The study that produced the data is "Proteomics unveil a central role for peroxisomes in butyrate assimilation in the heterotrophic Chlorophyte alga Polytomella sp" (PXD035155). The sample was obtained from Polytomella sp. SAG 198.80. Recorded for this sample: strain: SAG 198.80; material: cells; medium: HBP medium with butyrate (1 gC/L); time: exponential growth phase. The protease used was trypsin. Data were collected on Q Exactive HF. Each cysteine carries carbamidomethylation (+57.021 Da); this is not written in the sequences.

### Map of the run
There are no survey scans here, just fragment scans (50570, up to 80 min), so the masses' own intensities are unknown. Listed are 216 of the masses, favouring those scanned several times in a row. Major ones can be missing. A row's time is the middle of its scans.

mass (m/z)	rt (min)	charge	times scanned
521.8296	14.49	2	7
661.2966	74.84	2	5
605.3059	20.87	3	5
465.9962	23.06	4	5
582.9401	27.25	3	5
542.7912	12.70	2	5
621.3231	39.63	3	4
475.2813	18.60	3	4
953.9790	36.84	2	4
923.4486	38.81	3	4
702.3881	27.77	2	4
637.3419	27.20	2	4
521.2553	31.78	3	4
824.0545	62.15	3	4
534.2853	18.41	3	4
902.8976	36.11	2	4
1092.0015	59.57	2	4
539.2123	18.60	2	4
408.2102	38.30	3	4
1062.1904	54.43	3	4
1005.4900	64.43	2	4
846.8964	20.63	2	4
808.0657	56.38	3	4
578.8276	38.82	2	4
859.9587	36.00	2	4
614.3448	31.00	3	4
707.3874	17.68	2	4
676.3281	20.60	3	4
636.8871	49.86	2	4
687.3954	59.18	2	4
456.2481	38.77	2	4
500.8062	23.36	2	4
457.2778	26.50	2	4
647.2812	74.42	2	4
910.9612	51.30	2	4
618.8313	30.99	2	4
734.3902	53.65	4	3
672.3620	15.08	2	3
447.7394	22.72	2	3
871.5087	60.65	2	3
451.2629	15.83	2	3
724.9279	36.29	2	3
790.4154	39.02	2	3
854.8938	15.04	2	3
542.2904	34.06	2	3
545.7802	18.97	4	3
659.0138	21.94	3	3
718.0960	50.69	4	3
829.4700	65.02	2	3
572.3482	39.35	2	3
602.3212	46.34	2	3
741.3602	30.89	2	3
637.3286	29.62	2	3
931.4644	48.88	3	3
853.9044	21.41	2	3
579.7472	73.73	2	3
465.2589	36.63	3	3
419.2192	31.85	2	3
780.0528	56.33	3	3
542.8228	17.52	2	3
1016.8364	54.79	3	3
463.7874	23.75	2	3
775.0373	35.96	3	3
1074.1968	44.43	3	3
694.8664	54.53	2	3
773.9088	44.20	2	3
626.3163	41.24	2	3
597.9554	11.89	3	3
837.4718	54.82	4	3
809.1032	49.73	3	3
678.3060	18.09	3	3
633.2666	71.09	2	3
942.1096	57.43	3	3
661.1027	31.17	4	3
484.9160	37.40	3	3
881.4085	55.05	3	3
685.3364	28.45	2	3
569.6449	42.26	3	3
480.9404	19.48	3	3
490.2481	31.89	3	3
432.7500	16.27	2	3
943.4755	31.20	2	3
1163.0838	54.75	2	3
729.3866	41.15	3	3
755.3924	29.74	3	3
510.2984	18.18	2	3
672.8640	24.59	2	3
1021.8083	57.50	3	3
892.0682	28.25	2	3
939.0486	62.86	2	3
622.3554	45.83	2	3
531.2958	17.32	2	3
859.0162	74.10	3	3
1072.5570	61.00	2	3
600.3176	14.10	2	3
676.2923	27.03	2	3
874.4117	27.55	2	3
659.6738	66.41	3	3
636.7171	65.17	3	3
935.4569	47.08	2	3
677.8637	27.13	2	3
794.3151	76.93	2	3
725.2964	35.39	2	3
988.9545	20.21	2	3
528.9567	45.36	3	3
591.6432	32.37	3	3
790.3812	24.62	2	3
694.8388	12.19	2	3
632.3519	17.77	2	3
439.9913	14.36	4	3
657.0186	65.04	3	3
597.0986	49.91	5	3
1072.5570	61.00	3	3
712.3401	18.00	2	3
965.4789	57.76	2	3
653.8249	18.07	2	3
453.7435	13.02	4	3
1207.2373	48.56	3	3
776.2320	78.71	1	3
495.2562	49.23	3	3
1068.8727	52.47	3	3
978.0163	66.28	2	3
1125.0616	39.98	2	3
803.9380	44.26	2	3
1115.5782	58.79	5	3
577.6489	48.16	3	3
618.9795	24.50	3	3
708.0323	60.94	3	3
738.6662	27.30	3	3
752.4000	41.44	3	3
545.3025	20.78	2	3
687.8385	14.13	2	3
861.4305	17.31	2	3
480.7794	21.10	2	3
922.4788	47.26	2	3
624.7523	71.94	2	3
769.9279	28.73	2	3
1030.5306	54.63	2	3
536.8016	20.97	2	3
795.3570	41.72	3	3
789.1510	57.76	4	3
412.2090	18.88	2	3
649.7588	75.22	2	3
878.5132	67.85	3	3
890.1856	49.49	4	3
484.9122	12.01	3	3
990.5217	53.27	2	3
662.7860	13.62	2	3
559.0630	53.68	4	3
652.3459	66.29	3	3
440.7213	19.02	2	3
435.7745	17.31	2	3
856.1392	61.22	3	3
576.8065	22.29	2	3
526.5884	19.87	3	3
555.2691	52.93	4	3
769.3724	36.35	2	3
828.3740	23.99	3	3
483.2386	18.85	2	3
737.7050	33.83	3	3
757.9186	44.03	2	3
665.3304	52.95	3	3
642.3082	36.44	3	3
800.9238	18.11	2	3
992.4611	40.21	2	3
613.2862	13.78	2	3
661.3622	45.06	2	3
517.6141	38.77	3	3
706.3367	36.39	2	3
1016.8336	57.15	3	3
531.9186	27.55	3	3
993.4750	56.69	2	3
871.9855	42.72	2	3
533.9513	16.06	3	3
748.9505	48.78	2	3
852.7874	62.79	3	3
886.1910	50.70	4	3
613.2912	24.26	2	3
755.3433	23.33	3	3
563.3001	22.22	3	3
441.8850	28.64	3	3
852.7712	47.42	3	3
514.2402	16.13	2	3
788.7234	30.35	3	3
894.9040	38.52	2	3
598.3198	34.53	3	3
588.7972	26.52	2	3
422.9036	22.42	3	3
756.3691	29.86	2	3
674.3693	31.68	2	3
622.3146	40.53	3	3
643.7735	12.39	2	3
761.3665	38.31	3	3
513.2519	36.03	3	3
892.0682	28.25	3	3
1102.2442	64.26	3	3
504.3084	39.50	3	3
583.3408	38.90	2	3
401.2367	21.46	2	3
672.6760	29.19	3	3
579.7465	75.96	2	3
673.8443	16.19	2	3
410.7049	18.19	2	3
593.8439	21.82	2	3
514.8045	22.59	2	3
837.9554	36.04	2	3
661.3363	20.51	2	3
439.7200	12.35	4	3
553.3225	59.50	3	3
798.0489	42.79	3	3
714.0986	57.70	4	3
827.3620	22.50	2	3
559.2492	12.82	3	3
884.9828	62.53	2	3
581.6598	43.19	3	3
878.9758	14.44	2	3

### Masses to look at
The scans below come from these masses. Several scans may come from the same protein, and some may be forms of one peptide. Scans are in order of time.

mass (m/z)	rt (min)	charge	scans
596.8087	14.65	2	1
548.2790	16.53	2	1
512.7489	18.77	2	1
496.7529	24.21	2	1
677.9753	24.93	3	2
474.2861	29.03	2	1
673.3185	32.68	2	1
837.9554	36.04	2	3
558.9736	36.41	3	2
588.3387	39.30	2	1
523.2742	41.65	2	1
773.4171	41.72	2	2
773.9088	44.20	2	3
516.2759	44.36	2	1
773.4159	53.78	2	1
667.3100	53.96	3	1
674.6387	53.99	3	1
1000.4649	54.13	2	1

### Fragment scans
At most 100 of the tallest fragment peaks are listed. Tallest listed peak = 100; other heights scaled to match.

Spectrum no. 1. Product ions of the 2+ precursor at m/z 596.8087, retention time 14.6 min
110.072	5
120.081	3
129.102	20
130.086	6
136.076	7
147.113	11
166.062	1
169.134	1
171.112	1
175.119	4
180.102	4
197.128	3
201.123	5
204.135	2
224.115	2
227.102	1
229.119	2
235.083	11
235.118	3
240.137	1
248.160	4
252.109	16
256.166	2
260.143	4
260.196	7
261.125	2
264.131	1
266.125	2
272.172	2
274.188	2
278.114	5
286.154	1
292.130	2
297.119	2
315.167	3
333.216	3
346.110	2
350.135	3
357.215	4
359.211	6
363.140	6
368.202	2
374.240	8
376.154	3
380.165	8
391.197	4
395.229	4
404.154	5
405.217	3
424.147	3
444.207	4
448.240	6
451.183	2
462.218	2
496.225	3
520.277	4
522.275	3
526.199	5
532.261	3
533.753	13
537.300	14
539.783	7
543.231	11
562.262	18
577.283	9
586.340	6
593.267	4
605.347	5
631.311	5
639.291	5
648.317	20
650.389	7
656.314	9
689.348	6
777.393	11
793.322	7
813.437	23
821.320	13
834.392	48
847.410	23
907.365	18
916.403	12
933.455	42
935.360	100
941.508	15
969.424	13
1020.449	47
Ions assigned:
147.113 → y1
333.216 → y3
448.240 → y4
577.283 → y5
648.317 → y6
834.392 → y7
260.143 → b2
359.211 → b3
129.102 → y1-H2O
130.086 → y1-NH3
522.275 → y9-H2O^2+
Match: MKVWAEDSVK, probability 0.90

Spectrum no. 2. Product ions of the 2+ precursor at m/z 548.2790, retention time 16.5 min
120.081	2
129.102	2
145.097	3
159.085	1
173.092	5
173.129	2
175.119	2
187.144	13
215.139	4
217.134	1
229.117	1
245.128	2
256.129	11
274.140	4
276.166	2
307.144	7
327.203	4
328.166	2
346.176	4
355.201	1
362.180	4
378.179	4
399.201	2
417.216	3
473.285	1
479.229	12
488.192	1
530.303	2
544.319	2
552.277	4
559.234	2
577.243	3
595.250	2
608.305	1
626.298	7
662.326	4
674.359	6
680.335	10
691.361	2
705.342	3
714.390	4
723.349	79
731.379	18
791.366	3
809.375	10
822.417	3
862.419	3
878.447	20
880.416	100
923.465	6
Ions assigned:
307.144 → y2
378.179 → y3
479.229 → y4
626.298 → y5
723.349 → y6
362.180 → y6^2+
822.417 → y7
923.465 → y8
173.092 → b2
274.140 → b3
129.102 → y1-H2O
705.342 → y6-H2O
256.129 → b3-H2O
355.201 → b4-H2O
145.097 → a2
328.166 → internal PFT-H2O
346.176 → internal PFT
417.216 → internal PFTA
577.243 → internal PFTAC
120.081 → Imm-F
Match: TATVPFTACK, probability 0.99

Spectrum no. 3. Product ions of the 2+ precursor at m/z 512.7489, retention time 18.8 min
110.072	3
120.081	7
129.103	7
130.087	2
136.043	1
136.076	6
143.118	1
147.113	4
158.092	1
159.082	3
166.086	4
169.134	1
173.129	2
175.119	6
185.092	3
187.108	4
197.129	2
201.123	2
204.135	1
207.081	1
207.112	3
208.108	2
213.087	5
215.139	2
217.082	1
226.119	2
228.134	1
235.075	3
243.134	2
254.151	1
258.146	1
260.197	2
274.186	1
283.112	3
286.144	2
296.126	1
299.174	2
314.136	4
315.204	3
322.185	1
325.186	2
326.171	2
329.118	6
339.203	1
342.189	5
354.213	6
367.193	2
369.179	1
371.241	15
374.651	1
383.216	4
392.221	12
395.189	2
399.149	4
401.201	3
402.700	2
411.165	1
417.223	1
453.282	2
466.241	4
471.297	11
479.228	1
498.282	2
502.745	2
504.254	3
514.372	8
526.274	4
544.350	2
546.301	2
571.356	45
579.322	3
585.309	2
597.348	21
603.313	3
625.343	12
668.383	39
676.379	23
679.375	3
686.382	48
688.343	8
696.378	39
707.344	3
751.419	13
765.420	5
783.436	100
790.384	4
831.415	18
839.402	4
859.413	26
Ions assigned:
166.086 → y1
329.118 → y2
839.402 → y7
342.189 → b3
526.274 → b5
625.343 → b6
696.378 → b7
859.413 → b8
158.092 → a2
498.282 → a5
597.348 → a6
668.383 → a7
831.415 → a8
120.081 → Imm-F
Match: ANRPSVAM(diox)F, probability 0.90

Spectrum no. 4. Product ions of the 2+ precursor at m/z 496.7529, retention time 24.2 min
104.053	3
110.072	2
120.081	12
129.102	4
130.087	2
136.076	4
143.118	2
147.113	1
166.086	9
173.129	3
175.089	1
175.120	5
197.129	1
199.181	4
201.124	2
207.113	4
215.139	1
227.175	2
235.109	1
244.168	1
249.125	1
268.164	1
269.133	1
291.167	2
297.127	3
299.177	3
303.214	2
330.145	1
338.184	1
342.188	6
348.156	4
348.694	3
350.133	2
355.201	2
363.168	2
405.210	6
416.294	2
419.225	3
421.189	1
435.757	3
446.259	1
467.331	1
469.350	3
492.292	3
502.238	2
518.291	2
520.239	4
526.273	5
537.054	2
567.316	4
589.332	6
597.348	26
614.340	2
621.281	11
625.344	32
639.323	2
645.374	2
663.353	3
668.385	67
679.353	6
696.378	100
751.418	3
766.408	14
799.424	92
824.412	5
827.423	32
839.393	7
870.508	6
Compared with scan 3, this peptide measures about 31.99 Da lighter. Recurring here: that scan's b3, b5, b6, b7 and y1. Shifted by that mass: scan 3's b8 to 827.423, y2 to 297.127.
Ions assigned:
166.086 → y1
297.127 → y2
342.188 → b3
526.273 → b5
625.344 → b6
696.378 → b7
348.694 → b7^2+
827.423 → b8
679.353 → b7-NH3
405.210 → b8-H2O^2+
597.348 → a6
668.385 → a7
799.424 → a8
355.201 → internal PSVA
104.053 → Imm-M
120.081 → Imm-F
Match: ANRPSVAMF, probability 0.99

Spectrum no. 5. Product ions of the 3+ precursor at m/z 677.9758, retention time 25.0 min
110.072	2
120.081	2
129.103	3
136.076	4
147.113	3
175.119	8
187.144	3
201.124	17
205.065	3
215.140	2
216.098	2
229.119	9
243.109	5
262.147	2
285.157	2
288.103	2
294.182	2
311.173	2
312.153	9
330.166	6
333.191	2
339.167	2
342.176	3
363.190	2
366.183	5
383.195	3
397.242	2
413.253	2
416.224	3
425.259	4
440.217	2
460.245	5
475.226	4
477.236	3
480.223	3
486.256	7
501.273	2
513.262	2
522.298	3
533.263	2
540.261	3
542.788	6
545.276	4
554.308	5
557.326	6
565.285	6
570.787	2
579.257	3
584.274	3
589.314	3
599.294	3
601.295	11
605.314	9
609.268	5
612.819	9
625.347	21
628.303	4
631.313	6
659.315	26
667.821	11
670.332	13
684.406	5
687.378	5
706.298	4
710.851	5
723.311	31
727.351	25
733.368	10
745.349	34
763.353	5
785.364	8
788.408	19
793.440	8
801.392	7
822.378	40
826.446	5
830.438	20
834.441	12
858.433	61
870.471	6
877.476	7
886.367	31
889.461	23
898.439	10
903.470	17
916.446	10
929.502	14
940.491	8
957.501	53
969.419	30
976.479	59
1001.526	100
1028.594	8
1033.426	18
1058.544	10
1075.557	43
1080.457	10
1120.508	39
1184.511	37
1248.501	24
Ions assigned:
175.119 → y1
262.147 → y2
333.191 → y3
480.223 → y4
609.268 → y5
723.311 → y6
886.367 → y7
1248.501 → y10
229.119 → b2
330.166 → b3
416.224 → y4-CH4SO
659.315 → y6-CH4SO
822.378 → y7-CH4SO
312.153 → b3-H2O
540.261 → b5-NH3
201.124 → a2
136.076 → Imm-Y
Match: DLTLNGAVSQM(ox)YNEM(ox)ASR, probability 0.90

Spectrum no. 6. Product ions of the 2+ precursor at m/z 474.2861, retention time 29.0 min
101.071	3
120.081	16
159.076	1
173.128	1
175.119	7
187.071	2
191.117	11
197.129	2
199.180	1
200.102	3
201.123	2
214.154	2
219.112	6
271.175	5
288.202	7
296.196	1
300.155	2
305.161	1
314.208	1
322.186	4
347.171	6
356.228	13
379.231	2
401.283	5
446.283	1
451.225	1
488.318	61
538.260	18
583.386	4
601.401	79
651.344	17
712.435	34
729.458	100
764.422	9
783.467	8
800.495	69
Ions assigned:
175.119 → y1
288.202 → y2
401.283 → y3
488.318 → y4
601.401 → y5
729.458 → y6
800.495 → y7
219.112 → b2
347.171 → b3
271.175 → y2-NH3
583.386 → y5-H2O
712.435 → y6-NH3
356.228 → y6-H2O^2+
783.467 → y7-NH3
191.117 → a2
173.128 → internal IS-CO
200.102 → internal AQ
201.123 → internal IS
296.196 → internal ISI-H2O
314.208 → internal ISI
101.071 → Imm-Q
120.081 → Imm-F
Match: FAQISIIR, probability 0.99

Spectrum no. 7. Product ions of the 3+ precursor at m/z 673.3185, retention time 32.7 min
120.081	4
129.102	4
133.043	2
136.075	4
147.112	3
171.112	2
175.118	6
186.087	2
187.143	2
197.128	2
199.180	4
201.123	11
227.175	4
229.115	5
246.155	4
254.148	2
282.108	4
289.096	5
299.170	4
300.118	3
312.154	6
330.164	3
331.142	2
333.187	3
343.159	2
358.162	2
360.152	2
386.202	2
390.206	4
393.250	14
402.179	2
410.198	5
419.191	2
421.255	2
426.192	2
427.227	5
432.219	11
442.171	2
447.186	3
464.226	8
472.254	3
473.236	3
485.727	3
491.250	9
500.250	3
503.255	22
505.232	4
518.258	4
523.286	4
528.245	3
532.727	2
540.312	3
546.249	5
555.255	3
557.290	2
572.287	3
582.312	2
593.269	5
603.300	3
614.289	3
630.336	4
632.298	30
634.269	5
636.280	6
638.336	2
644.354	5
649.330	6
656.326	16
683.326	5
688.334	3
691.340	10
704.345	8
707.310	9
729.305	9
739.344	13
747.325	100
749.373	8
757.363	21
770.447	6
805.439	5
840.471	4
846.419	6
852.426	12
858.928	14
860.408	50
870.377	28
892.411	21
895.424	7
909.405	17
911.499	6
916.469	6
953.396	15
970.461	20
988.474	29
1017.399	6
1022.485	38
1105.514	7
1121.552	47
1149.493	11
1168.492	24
Ions assigned:
175.118 → y1
333.187 → y3
464.226 → y4
593.269 → y5
707.310 → y6
870.377 → y7
1017.399 → y8
229.115 → b2
330.164 → b3
557.290 → b5
1168.492 → y10-CH4SO
312.154 → b3-H2O
201.123 → a2
136.075 → Imm-Y
Match: DLTLNGAVSQM(ox)YNEMASR with an M+2 precursor, probability 0.85

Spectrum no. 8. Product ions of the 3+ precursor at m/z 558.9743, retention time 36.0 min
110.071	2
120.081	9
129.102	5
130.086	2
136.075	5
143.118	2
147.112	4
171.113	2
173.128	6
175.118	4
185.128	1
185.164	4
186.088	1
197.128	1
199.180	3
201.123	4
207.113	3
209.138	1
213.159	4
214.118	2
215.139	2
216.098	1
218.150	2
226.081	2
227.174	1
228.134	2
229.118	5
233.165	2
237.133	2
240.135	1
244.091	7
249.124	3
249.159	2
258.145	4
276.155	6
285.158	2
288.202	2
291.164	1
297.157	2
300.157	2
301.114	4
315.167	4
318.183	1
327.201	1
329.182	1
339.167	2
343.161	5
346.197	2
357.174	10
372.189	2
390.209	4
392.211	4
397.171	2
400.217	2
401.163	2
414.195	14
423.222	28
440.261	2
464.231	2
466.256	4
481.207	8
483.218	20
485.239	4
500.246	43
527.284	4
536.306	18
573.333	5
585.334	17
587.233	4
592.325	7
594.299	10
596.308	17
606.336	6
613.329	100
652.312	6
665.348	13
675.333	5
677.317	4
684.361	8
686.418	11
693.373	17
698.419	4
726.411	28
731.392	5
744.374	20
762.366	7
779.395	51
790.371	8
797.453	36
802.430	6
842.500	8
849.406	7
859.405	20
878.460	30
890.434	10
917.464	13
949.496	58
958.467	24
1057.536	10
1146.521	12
Ions assigned:
147.112 → y1
276.155 → y2
423.222 → y3
536.306 → y4
665.348 → y5
779.395 → y6
878.460 → y7
949.496 → y8
315.167 → b3
372.189 → b4
500.246 → b5
613.329 → b6
726.411 → b7
797.453 → b8
129.102 → y1-H2O
130.086 → y1-NH3
258.145 → y2-H2O
762.366 → y6-NH3
297.157 → b3-H2O
483.218 → b5-NH3
596.308 → b6-NH3
585.334 → a6
698.419 → a7
143.118 → internal AV-CO
171.113 → internal AV
185.128 → internal LA
186.088 → internal GQ
199.180 → internal IL-CO
214.118 → internal VN
216.098 → internal NE-CO
226.081 → internal NE-H2O
227.174 → internal IL
244.091 → internal NE
301.114 → internal N(deam)GQ
339.167 → internal NEI-H2O
343.161 → internal VNE
357.174 → internal NEI
414.195 → internal N(deam)GQI
120.081 → Imm-F
Match: KAN(deam)GQILAVNEIFEK, probability 0.90

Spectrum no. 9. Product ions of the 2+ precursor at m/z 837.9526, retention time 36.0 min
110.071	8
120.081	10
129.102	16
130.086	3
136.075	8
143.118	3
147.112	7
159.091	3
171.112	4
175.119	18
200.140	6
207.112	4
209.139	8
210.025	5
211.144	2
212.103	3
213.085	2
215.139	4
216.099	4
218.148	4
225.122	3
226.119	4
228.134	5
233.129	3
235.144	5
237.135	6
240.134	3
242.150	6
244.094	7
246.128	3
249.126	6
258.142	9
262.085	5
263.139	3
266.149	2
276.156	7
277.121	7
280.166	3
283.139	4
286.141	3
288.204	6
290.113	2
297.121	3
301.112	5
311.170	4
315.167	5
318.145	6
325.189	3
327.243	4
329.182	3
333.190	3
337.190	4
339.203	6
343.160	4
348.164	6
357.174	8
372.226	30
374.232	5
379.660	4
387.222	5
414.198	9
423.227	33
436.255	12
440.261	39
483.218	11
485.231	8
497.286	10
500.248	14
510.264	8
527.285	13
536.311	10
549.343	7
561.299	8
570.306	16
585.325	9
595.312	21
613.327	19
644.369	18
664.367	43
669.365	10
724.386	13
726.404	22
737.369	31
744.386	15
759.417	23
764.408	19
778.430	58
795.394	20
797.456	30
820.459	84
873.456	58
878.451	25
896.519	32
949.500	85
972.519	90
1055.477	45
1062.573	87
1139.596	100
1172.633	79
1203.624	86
The same neutral mass as scan 8, in a different charge state and at about the same time. Recurring here: that scan's b7, b8, y1, y2, y3, y4, y7 and y8.
Ions assigned:
147.112 → y1
276.156 → y2
423.227 → y3
536.311 → y4
878.451 → y7
949.500 → y8
1062.573 → y9
200.140 → b2
315.167 → b3
500.248 → b5
613.327 → b6
726.404 → b7
797.456 → b8
896.519 → b9
1139.596 → b11
570.306 → b11^2+
129.102 → y1-H2O
130.086 → y1-NH3
258.142 → y2-H2O
483.218 → b5-NH3
595.312 → b6-H2O
561.299 → b11-H2O^2+
244.094 → internal AN(deam)G
301.112 → internal N(deam)GQ
343.160 → internal VNE
357.174 → internal NEI
414.198 → internal N(deam)GQI
120.081 → Imm-F
Match: KAN(deam)GQILAVNEIFEK, probability 0.99

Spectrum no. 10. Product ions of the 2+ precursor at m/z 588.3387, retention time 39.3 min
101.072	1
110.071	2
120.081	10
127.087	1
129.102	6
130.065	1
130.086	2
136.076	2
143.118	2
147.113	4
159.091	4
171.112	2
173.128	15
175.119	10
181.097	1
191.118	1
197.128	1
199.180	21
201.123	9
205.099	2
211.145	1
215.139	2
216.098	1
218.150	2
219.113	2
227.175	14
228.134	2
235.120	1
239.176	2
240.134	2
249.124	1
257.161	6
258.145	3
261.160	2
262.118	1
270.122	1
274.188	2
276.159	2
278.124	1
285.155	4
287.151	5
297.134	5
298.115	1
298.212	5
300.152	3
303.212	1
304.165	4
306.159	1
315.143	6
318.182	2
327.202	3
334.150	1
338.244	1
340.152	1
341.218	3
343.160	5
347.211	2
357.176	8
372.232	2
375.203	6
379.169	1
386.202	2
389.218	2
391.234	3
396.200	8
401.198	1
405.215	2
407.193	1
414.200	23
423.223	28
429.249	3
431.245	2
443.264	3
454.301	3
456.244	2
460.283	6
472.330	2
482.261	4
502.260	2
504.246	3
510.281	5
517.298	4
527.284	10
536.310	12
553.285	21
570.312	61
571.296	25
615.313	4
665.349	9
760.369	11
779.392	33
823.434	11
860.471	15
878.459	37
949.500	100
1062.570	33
Against scan 9, the neutral mass is about 499.23 Da lighter. The peaks in common include scan 9's y1, y2, y3, y4, y7 and y8. Moved by the same mass: that scan's b7 to 227.175 (b2 here).
Ions assigned:
147.113 → y1
276.159 → y2
423.223 → y3
536.310 → y4
665.349 → y5
779.392 → y6
878.459 → y7
949.500 → y8
227.175 → b2
298.212 → b3
129.102 → y1-H2O
130.086 → y1-NH3
258.145 → y2-H2O
405.215 → y3-H2O
199.180 → a2
143.118 → internal AV-CO
171.112 → internal AV
261.160 → internal IF
285.155 → internal AVN
343.160 → internal VNE
357.176 → internal NEI
414.200 → internal AVNE
456.244 → internal VNEI
504.246 → internal NEIF
120.081 → Imm-F
Match: ILAVNEIFEK, probability 0.99

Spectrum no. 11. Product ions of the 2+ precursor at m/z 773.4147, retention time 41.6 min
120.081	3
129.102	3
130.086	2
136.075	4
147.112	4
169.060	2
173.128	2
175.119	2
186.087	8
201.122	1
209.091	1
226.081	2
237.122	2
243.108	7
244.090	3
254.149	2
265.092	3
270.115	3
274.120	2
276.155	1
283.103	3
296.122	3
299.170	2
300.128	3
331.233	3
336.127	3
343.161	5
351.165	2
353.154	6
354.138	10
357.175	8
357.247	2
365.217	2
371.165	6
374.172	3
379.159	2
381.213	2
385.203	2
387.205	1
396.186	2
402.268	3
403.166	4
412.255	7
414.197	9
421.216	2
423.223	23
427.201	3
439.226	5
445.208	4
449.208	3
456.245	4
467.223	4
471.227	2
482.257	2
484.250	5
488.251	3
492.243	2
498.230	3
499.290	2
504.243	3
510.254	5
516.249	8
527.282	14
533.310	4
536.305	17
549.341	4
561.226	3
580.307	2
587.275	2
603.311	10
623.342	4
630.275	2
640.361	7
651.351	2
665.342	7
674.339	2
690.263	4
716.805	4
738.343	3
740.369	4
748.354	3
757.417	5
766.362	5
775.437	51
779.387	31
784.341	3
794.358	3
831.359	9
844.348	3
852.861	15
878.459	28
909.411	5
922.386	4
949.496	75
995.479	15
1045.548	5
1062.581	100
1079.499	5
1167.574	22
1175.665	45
Compared with scan 10, this peptide measures about 370.15 Da heavier. The peaks in common include that scan's y1, y2, y3, y4, y5, y6, y7 and y8.
Ions assigned:
147.112 → y1
276.155 → y2
423.223 → y3
536.305 → y4
665.342 → y5
779.387 → y6
878.459 → y7
949.496 → y8
1062.581 → y9
1175.665 → y10
186.087 → b2
243.108 → b3
371.165 → b4
484.250 → b5
129.102 → y1-H2O
130.086 → y1-NH3
1045.548 → y9-NH3
169.060 → b2-NH3
226.081 → b3-NH3
353.154 → b4-H2O
354.138 → b4-NH3
467.223 → b5-NH3
580.307 → b6-NH3
244.090 → internal NE
299.170 → internal GQI
300.128 → internal NGQ
343.161 → internal VNE
357.175 → internal NEI
412.255 → internal GQIL
414.197 → internal AVNE
456.245 → internal VNEI
504.243 → internal NEIF
120.081 → Imm-F
Match: ANGQILAVNEIFEK, probability 0.99

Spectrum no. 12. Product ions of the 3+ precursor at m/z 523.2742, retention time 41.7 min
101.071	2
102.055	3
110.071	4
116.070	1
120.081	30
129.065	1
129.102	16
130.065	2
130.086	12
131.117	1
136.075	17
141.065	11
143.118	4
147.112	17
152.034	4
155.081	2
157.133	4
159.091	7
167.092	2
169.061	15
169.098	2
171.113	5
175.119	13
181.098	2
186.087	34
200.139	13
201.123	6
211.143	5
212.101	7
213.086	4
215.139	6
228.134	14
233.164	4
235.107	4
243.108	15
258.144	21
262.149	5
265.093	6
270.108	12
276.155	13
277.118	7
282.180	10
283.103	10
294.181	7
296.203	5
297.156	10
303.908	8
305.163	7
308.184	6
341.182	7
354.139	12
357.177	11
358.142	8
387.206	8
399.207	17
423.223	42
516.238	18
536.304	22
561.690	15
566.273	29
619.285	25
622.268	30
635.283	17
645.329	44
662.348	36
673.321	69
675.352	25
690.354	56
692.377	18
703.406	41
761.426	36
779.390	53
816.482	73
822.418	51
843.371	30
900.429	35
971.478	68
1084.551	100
Ions assigned: none made
Match: unassigned

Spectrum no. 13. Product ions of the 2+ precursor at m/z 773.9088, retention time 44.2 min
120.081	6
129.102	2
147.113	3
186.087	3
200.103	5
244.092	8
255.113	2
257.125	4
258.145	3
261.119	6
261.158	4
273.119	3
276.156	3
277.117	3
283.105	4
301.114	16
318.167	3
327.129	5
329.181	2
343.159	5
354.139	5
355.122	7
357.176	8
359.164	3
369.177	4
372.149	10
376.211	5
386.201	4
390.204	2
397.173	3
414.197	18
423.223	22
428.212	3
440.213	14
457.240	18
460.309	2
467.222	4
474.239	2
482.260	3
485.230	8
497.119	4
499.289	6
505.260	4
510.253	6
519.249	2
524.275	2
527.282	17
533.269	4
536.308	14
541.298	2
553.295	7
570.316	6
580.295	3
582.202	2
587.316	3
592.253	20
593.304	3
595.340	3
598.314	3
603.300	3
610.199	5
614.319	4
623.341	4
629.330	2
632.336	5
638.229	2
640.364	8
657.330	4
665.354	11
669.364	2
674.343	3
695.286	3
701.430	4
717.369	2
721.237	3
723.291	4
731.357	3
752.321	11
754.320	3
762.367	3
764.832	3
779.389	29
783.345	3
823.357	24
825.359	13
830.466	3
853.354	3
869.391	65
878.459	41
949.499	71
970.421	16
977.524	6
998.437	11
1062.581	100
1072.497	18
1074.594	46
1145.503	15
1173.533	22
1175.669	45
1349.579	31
Compared with scan 11, this peptide measures about 0.99 Da heavier. Shared peaks include scan 11's y3, y4, y5, y6, y7, y8, y9 and y10. Shifted by that mass: scan 11's b3 to 244.092, b4 to 372.149, b5 to 485.230.
Ions assigned:
147.113 → y1
276.156 → y2
423.223 → y3
536.308 → y4
665.354 → y5
779.389 → y6
878.459 → y7
949.499 → y8
1062.581 → y9
1175.669 → y10
244.092 → b3
372.149 → b4
485.230 → b5
598.314 → b6
669.364 → b7
129.102 → y1-H2O
258.145 → y2-H2O
762.367 → y6-NH3
354.139 → b4-H2O
355.122 → b4-NH3
467.222 → b5-H2O
457.240 → a5
301.114 → internal N(deam)GQ
343.159 → internal VNE
357.176 → internal NEI
390.204 → internal EIF
414.197 → internal N(deam)GQI
120.081 → Imm-F
Match: AN(deam)GQILAVNEIFEK, probability 0.95

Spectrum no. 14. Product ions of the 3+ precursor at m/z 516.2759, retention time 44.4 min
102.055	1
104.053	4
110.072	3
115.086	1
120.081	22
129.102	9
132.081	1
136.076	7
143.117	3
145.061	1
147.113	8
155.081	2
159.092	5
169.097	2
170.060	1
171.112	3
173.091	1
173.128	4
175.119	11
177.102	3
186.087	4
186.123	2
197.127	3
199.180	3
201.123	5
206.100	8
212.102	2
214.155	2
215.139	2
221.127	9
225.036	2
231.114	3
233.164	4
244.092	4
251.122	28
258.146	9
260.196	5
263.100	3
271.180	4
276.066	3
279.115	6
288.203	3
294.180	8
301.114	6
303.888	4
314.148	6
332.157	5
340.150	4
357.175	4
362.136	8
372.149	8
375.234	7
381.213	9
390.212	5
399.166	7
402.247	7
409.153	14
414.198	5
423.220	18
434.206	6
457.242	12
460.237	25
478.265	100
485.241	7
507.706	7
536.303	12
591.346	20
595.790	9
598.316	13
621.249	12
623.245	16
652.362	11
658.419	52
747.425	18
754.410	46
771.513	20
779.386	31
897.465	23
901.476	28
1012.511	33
The same neutral mass as scan 13, in a different charge state and at about the same time. Shared peaks include that scan's b3, b4, b5, b6, y1, y3, y4 and y6.
Ions assigned:
147.113 → y1
423.220 → y3
536.303 → y4
779.386 → y6
652.362 → y11^2+
244.092 → b3
372.149 → b4
485.241 → b5
598.316 → b6
129.102 → y1-H2O
258.146 → y2-H2O
102.055 → Imm-E
120.081 → Imm-F
Match: AN(deam)GQILAVNEIFEK, probability 0.85

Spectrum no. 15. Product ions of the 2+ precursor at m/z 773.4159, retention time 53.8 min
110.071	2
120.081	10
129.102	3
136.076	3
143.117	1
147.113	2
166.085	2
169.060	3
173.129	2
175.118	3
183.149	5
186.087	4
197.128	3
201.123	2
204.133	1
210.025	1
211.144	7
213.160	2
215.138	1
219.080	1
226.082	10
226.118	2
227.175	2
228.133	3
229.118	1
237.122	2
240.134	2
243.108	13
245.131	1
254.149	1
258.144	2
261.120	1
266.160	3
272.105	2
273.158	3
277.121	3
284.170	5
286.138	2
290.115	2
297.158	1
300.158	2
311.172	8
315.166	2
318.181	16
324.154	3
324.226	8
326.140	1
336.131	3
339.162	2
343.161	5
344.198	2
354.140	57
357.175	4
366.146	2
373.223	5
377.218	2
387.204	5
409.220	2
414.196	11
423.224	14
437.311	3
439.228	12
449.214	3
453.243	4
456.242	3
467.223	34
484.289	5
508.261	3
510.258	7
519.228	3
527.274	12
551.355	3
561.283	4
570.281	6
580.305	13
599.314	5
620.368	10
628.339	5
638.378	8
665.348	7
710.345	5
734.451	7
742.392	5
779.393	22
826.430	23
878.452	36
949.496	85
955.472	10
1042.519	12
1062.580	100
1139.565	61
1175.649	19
The same precursor as scan 11, but 12 min later. The peaks in common include that scan's b3, y1, y3, y5, y6, y7, y8 and y9.
Ions assigned:
147.113 → y1
423.224 → y3
665.348 → y5
779.393 → y6
878.452 → y7
949.496 → y8
1062.580 → y9
186.087 → b2
243.108 → b3
129.102 → y1-H2O
258.144 → y2-H2O
169.060 → b2-NH3
226.082 → b3-NH3
354.140 → b4-NH3
467.223 → b5-NH3
580.305 → b6-NH3
227.175 → internal IL
343.161 → internal VNE
357.175 → internal NEI
414.196 → internal AVNE
456.242 → internal VNEI
120.081 → Imm-F
Match: ANGQILAVNEIFEK, probability 0.99

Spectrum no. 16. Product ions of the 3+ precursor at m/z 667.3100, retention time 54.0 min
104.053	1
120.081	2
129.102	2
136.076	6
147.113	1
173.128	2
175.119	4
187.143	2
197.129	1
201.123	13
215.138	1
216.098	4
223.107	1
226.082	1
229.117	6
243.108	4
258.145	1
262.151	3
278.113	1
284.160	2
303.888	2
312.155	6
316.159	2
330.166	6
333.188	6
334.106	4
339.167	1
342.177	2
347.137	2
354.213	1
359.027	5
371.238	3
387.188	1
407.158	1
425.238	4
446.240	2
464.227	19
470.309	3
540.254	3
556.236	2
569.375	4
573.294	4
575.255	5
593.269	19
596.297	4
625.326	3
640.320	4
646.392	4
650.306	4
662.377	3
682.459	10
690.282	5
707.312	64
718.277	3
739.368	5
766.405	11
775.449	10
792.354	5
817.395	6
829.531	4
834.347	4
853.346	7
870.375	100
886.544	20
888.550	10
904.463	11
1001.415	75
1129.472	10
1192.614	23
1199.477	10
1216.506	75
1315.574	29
Against scan 5, the neutral mass is about 32.00 Da lighter. Shared peaks include scan 5's b2, b3, y1, y2 and y3. Shifted by that mass: scan 5's y10 to 1216.506.
Ions assigned:
175.119 → y1
262.151 → y2
333.188 → y3
464.227 → y4
593.269 → y5
707.312 → y6
870.375 → y7
1001.415 → y8
1129.472 → y9
1216.506 → y10
1315.574 → y11
229.117 → b2
330.166 → b3
316.159 → y3-NH3
575.255 → y5-H2O
690.282 → y6-NH3
853.346 → y7-NH3
556.236 → y9-H2O^2+
1199.477 → y10-NH3
312.155 → b3-H2O
425.238 → b4-H2O
596.297 → b6-H2O
766.405 → b8-H2O
201.123 → a2
187.143 → internal LT-CO
197.129 → internal LT-H2O
215.138 → internal LT
216.098 → internal SQ
243.108 → internal NGA
258.145 → internal AVS
278.113 → internal YN
342.177 → internal NGAV
347.137 → internal SQM
407.158 → internal YNE
104.053 → Imm-M
136.076 → Imm-Y
Match: DLTLNGAVSQMYNEMASR, probability 0.99

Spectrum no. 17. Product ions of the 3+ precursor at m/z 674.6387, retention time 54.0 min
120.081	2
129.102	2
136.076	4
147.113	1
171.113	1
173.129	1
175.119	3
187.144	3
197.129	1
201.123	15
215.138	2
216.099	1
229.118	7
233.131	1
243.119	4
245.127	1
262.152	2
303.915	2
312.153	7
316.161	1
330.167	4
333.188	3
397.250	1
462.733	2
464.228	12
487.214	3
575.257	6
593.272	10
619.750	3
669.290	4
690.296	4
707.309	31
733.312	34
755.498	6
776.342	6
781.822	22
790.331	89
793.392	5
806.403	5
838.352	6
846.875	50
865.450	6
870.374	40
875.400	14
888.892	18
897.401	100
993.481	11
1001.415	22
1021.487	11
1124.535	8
Ions assigned: none made
Match: no confident match

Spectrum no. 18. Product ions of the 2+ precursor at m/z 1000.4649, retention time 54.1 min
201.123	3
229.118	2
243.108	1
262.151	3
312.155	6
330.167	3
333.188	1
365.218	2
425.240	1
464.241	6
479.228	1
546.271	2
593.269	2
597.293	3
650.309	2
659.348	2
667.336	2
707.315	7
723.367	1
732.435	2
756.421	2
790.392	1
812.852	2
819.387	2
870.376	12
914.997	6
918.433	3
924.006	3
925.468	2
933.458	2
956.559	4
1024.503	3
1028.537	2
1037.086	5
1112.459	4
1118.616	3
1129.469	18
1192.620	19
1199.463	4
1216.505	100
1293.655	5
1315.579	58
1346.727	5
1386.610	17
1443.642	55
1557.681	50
Same neutral mass as scan 16, at another charge and at about the same time. Shared peaks include that scan's y2, y3, y5, y6, y7, y9, y10 and y11.
Ions assigned:
262.151 → y2
333.188 → y3
593.269 → y5
707.315 → y6
870.376 → y7
1129.469 → y9
1216.505 → y10
1315.579 → y11
1386.610 → y12
1443.642 → y13
1557.681 → y14
229.118 → b2
330.167 → b3
1112.459 → y9-NH3
312.155 → b3-H2O
425.240 → b4-H2O
597.293 → b6-NH3
667.336 → b7-H2O
201.123 → a2
243.108 → internal NGA
Match: DLTLNGAVSQMYNEMASR, probability 0.99

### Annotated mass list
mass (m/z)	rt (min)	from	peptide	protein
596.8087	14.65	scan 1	MKVWAEDSVK	60S ribosomal protein L18a (A0A7S0YJ75)
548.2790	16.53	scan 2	TATVPFTACK	60S ribosomal protein L18a (A0A7S0YJ75)
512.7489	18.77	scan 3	ANRPSVAM(diox)F	60S ribosomal protein L18a (A0A7S0YJ75)
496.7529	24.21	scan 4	ANRPSVAMF	60S ribosomal protein L18a (A0A7S0YJ75)
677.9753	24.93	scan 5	DLTLNGAVSQM(ox)YNEM(ox)ASR	60S ribosomal protein L18a (A0A7S0YJ75)
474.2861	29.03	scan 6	FAQISIIR	60S ribosomal protein L18a (A0A7S0YJ75)
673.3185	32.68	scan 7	DLTLNGAVSQM(ox)YNEMASR with an M+2 precursor	60S ribosomal protein L18a (A0A7S0YJ75)
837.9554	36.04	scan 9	KAN(deam)GQILAVNEIFEK	60S ribosomal protein L18a (A0A7S0YJ75)
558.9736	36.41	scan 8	KAN(deam)GQILAVNEIFEK	60S ribosomal protein L18a (A0A7S0YJ75)
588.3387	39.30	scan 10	ILAVNEIFEK	60S ribosomal protein L18a (A0A7S0YJ75)
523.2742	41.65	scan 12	not assigned	-
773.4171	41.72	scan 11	ANGQILAVNEIFEK	60S ribosomal protein L18a (A0A7S0YJ75)
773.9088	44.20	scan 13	AN(deam)GQILAVNEIFEK	60S ribosomal protein L18a (A0A7S0YJ75)
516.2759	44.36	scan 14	AN(deam)GQILAVNEIFEK	60S ribosomal protein L18a (A0A7S0YJ75)
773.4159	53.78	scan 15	ANGQILAVNEIFEK	60S ribosomal protein L18a (A0A7S0YJ75)
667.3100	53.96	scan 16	DLTLNGAVSQMYNEMASR	60S ribosomal protein L18a (A0A7S0YJ75)
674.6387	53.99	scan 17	not assigned	-
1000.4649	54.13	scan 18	DLTLNGAVSQMYNEMASR	60S ribosomal protein L18a (A0A7S0YJ75)

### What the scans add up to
- Scans 1, 2, 3, 4, 5, 6, 7, 8, 9, 10, 11, 13, 14, 15, 16 and 18: 8 peptides of 60S ribosomal protein L18a (PPAR00522_LOCUS14045, A0A7S0YJ75, Polytomella parva). These scans cover residues 32-41, 58-72, 101-118, 123-140 and 174-182 of its 182 residues.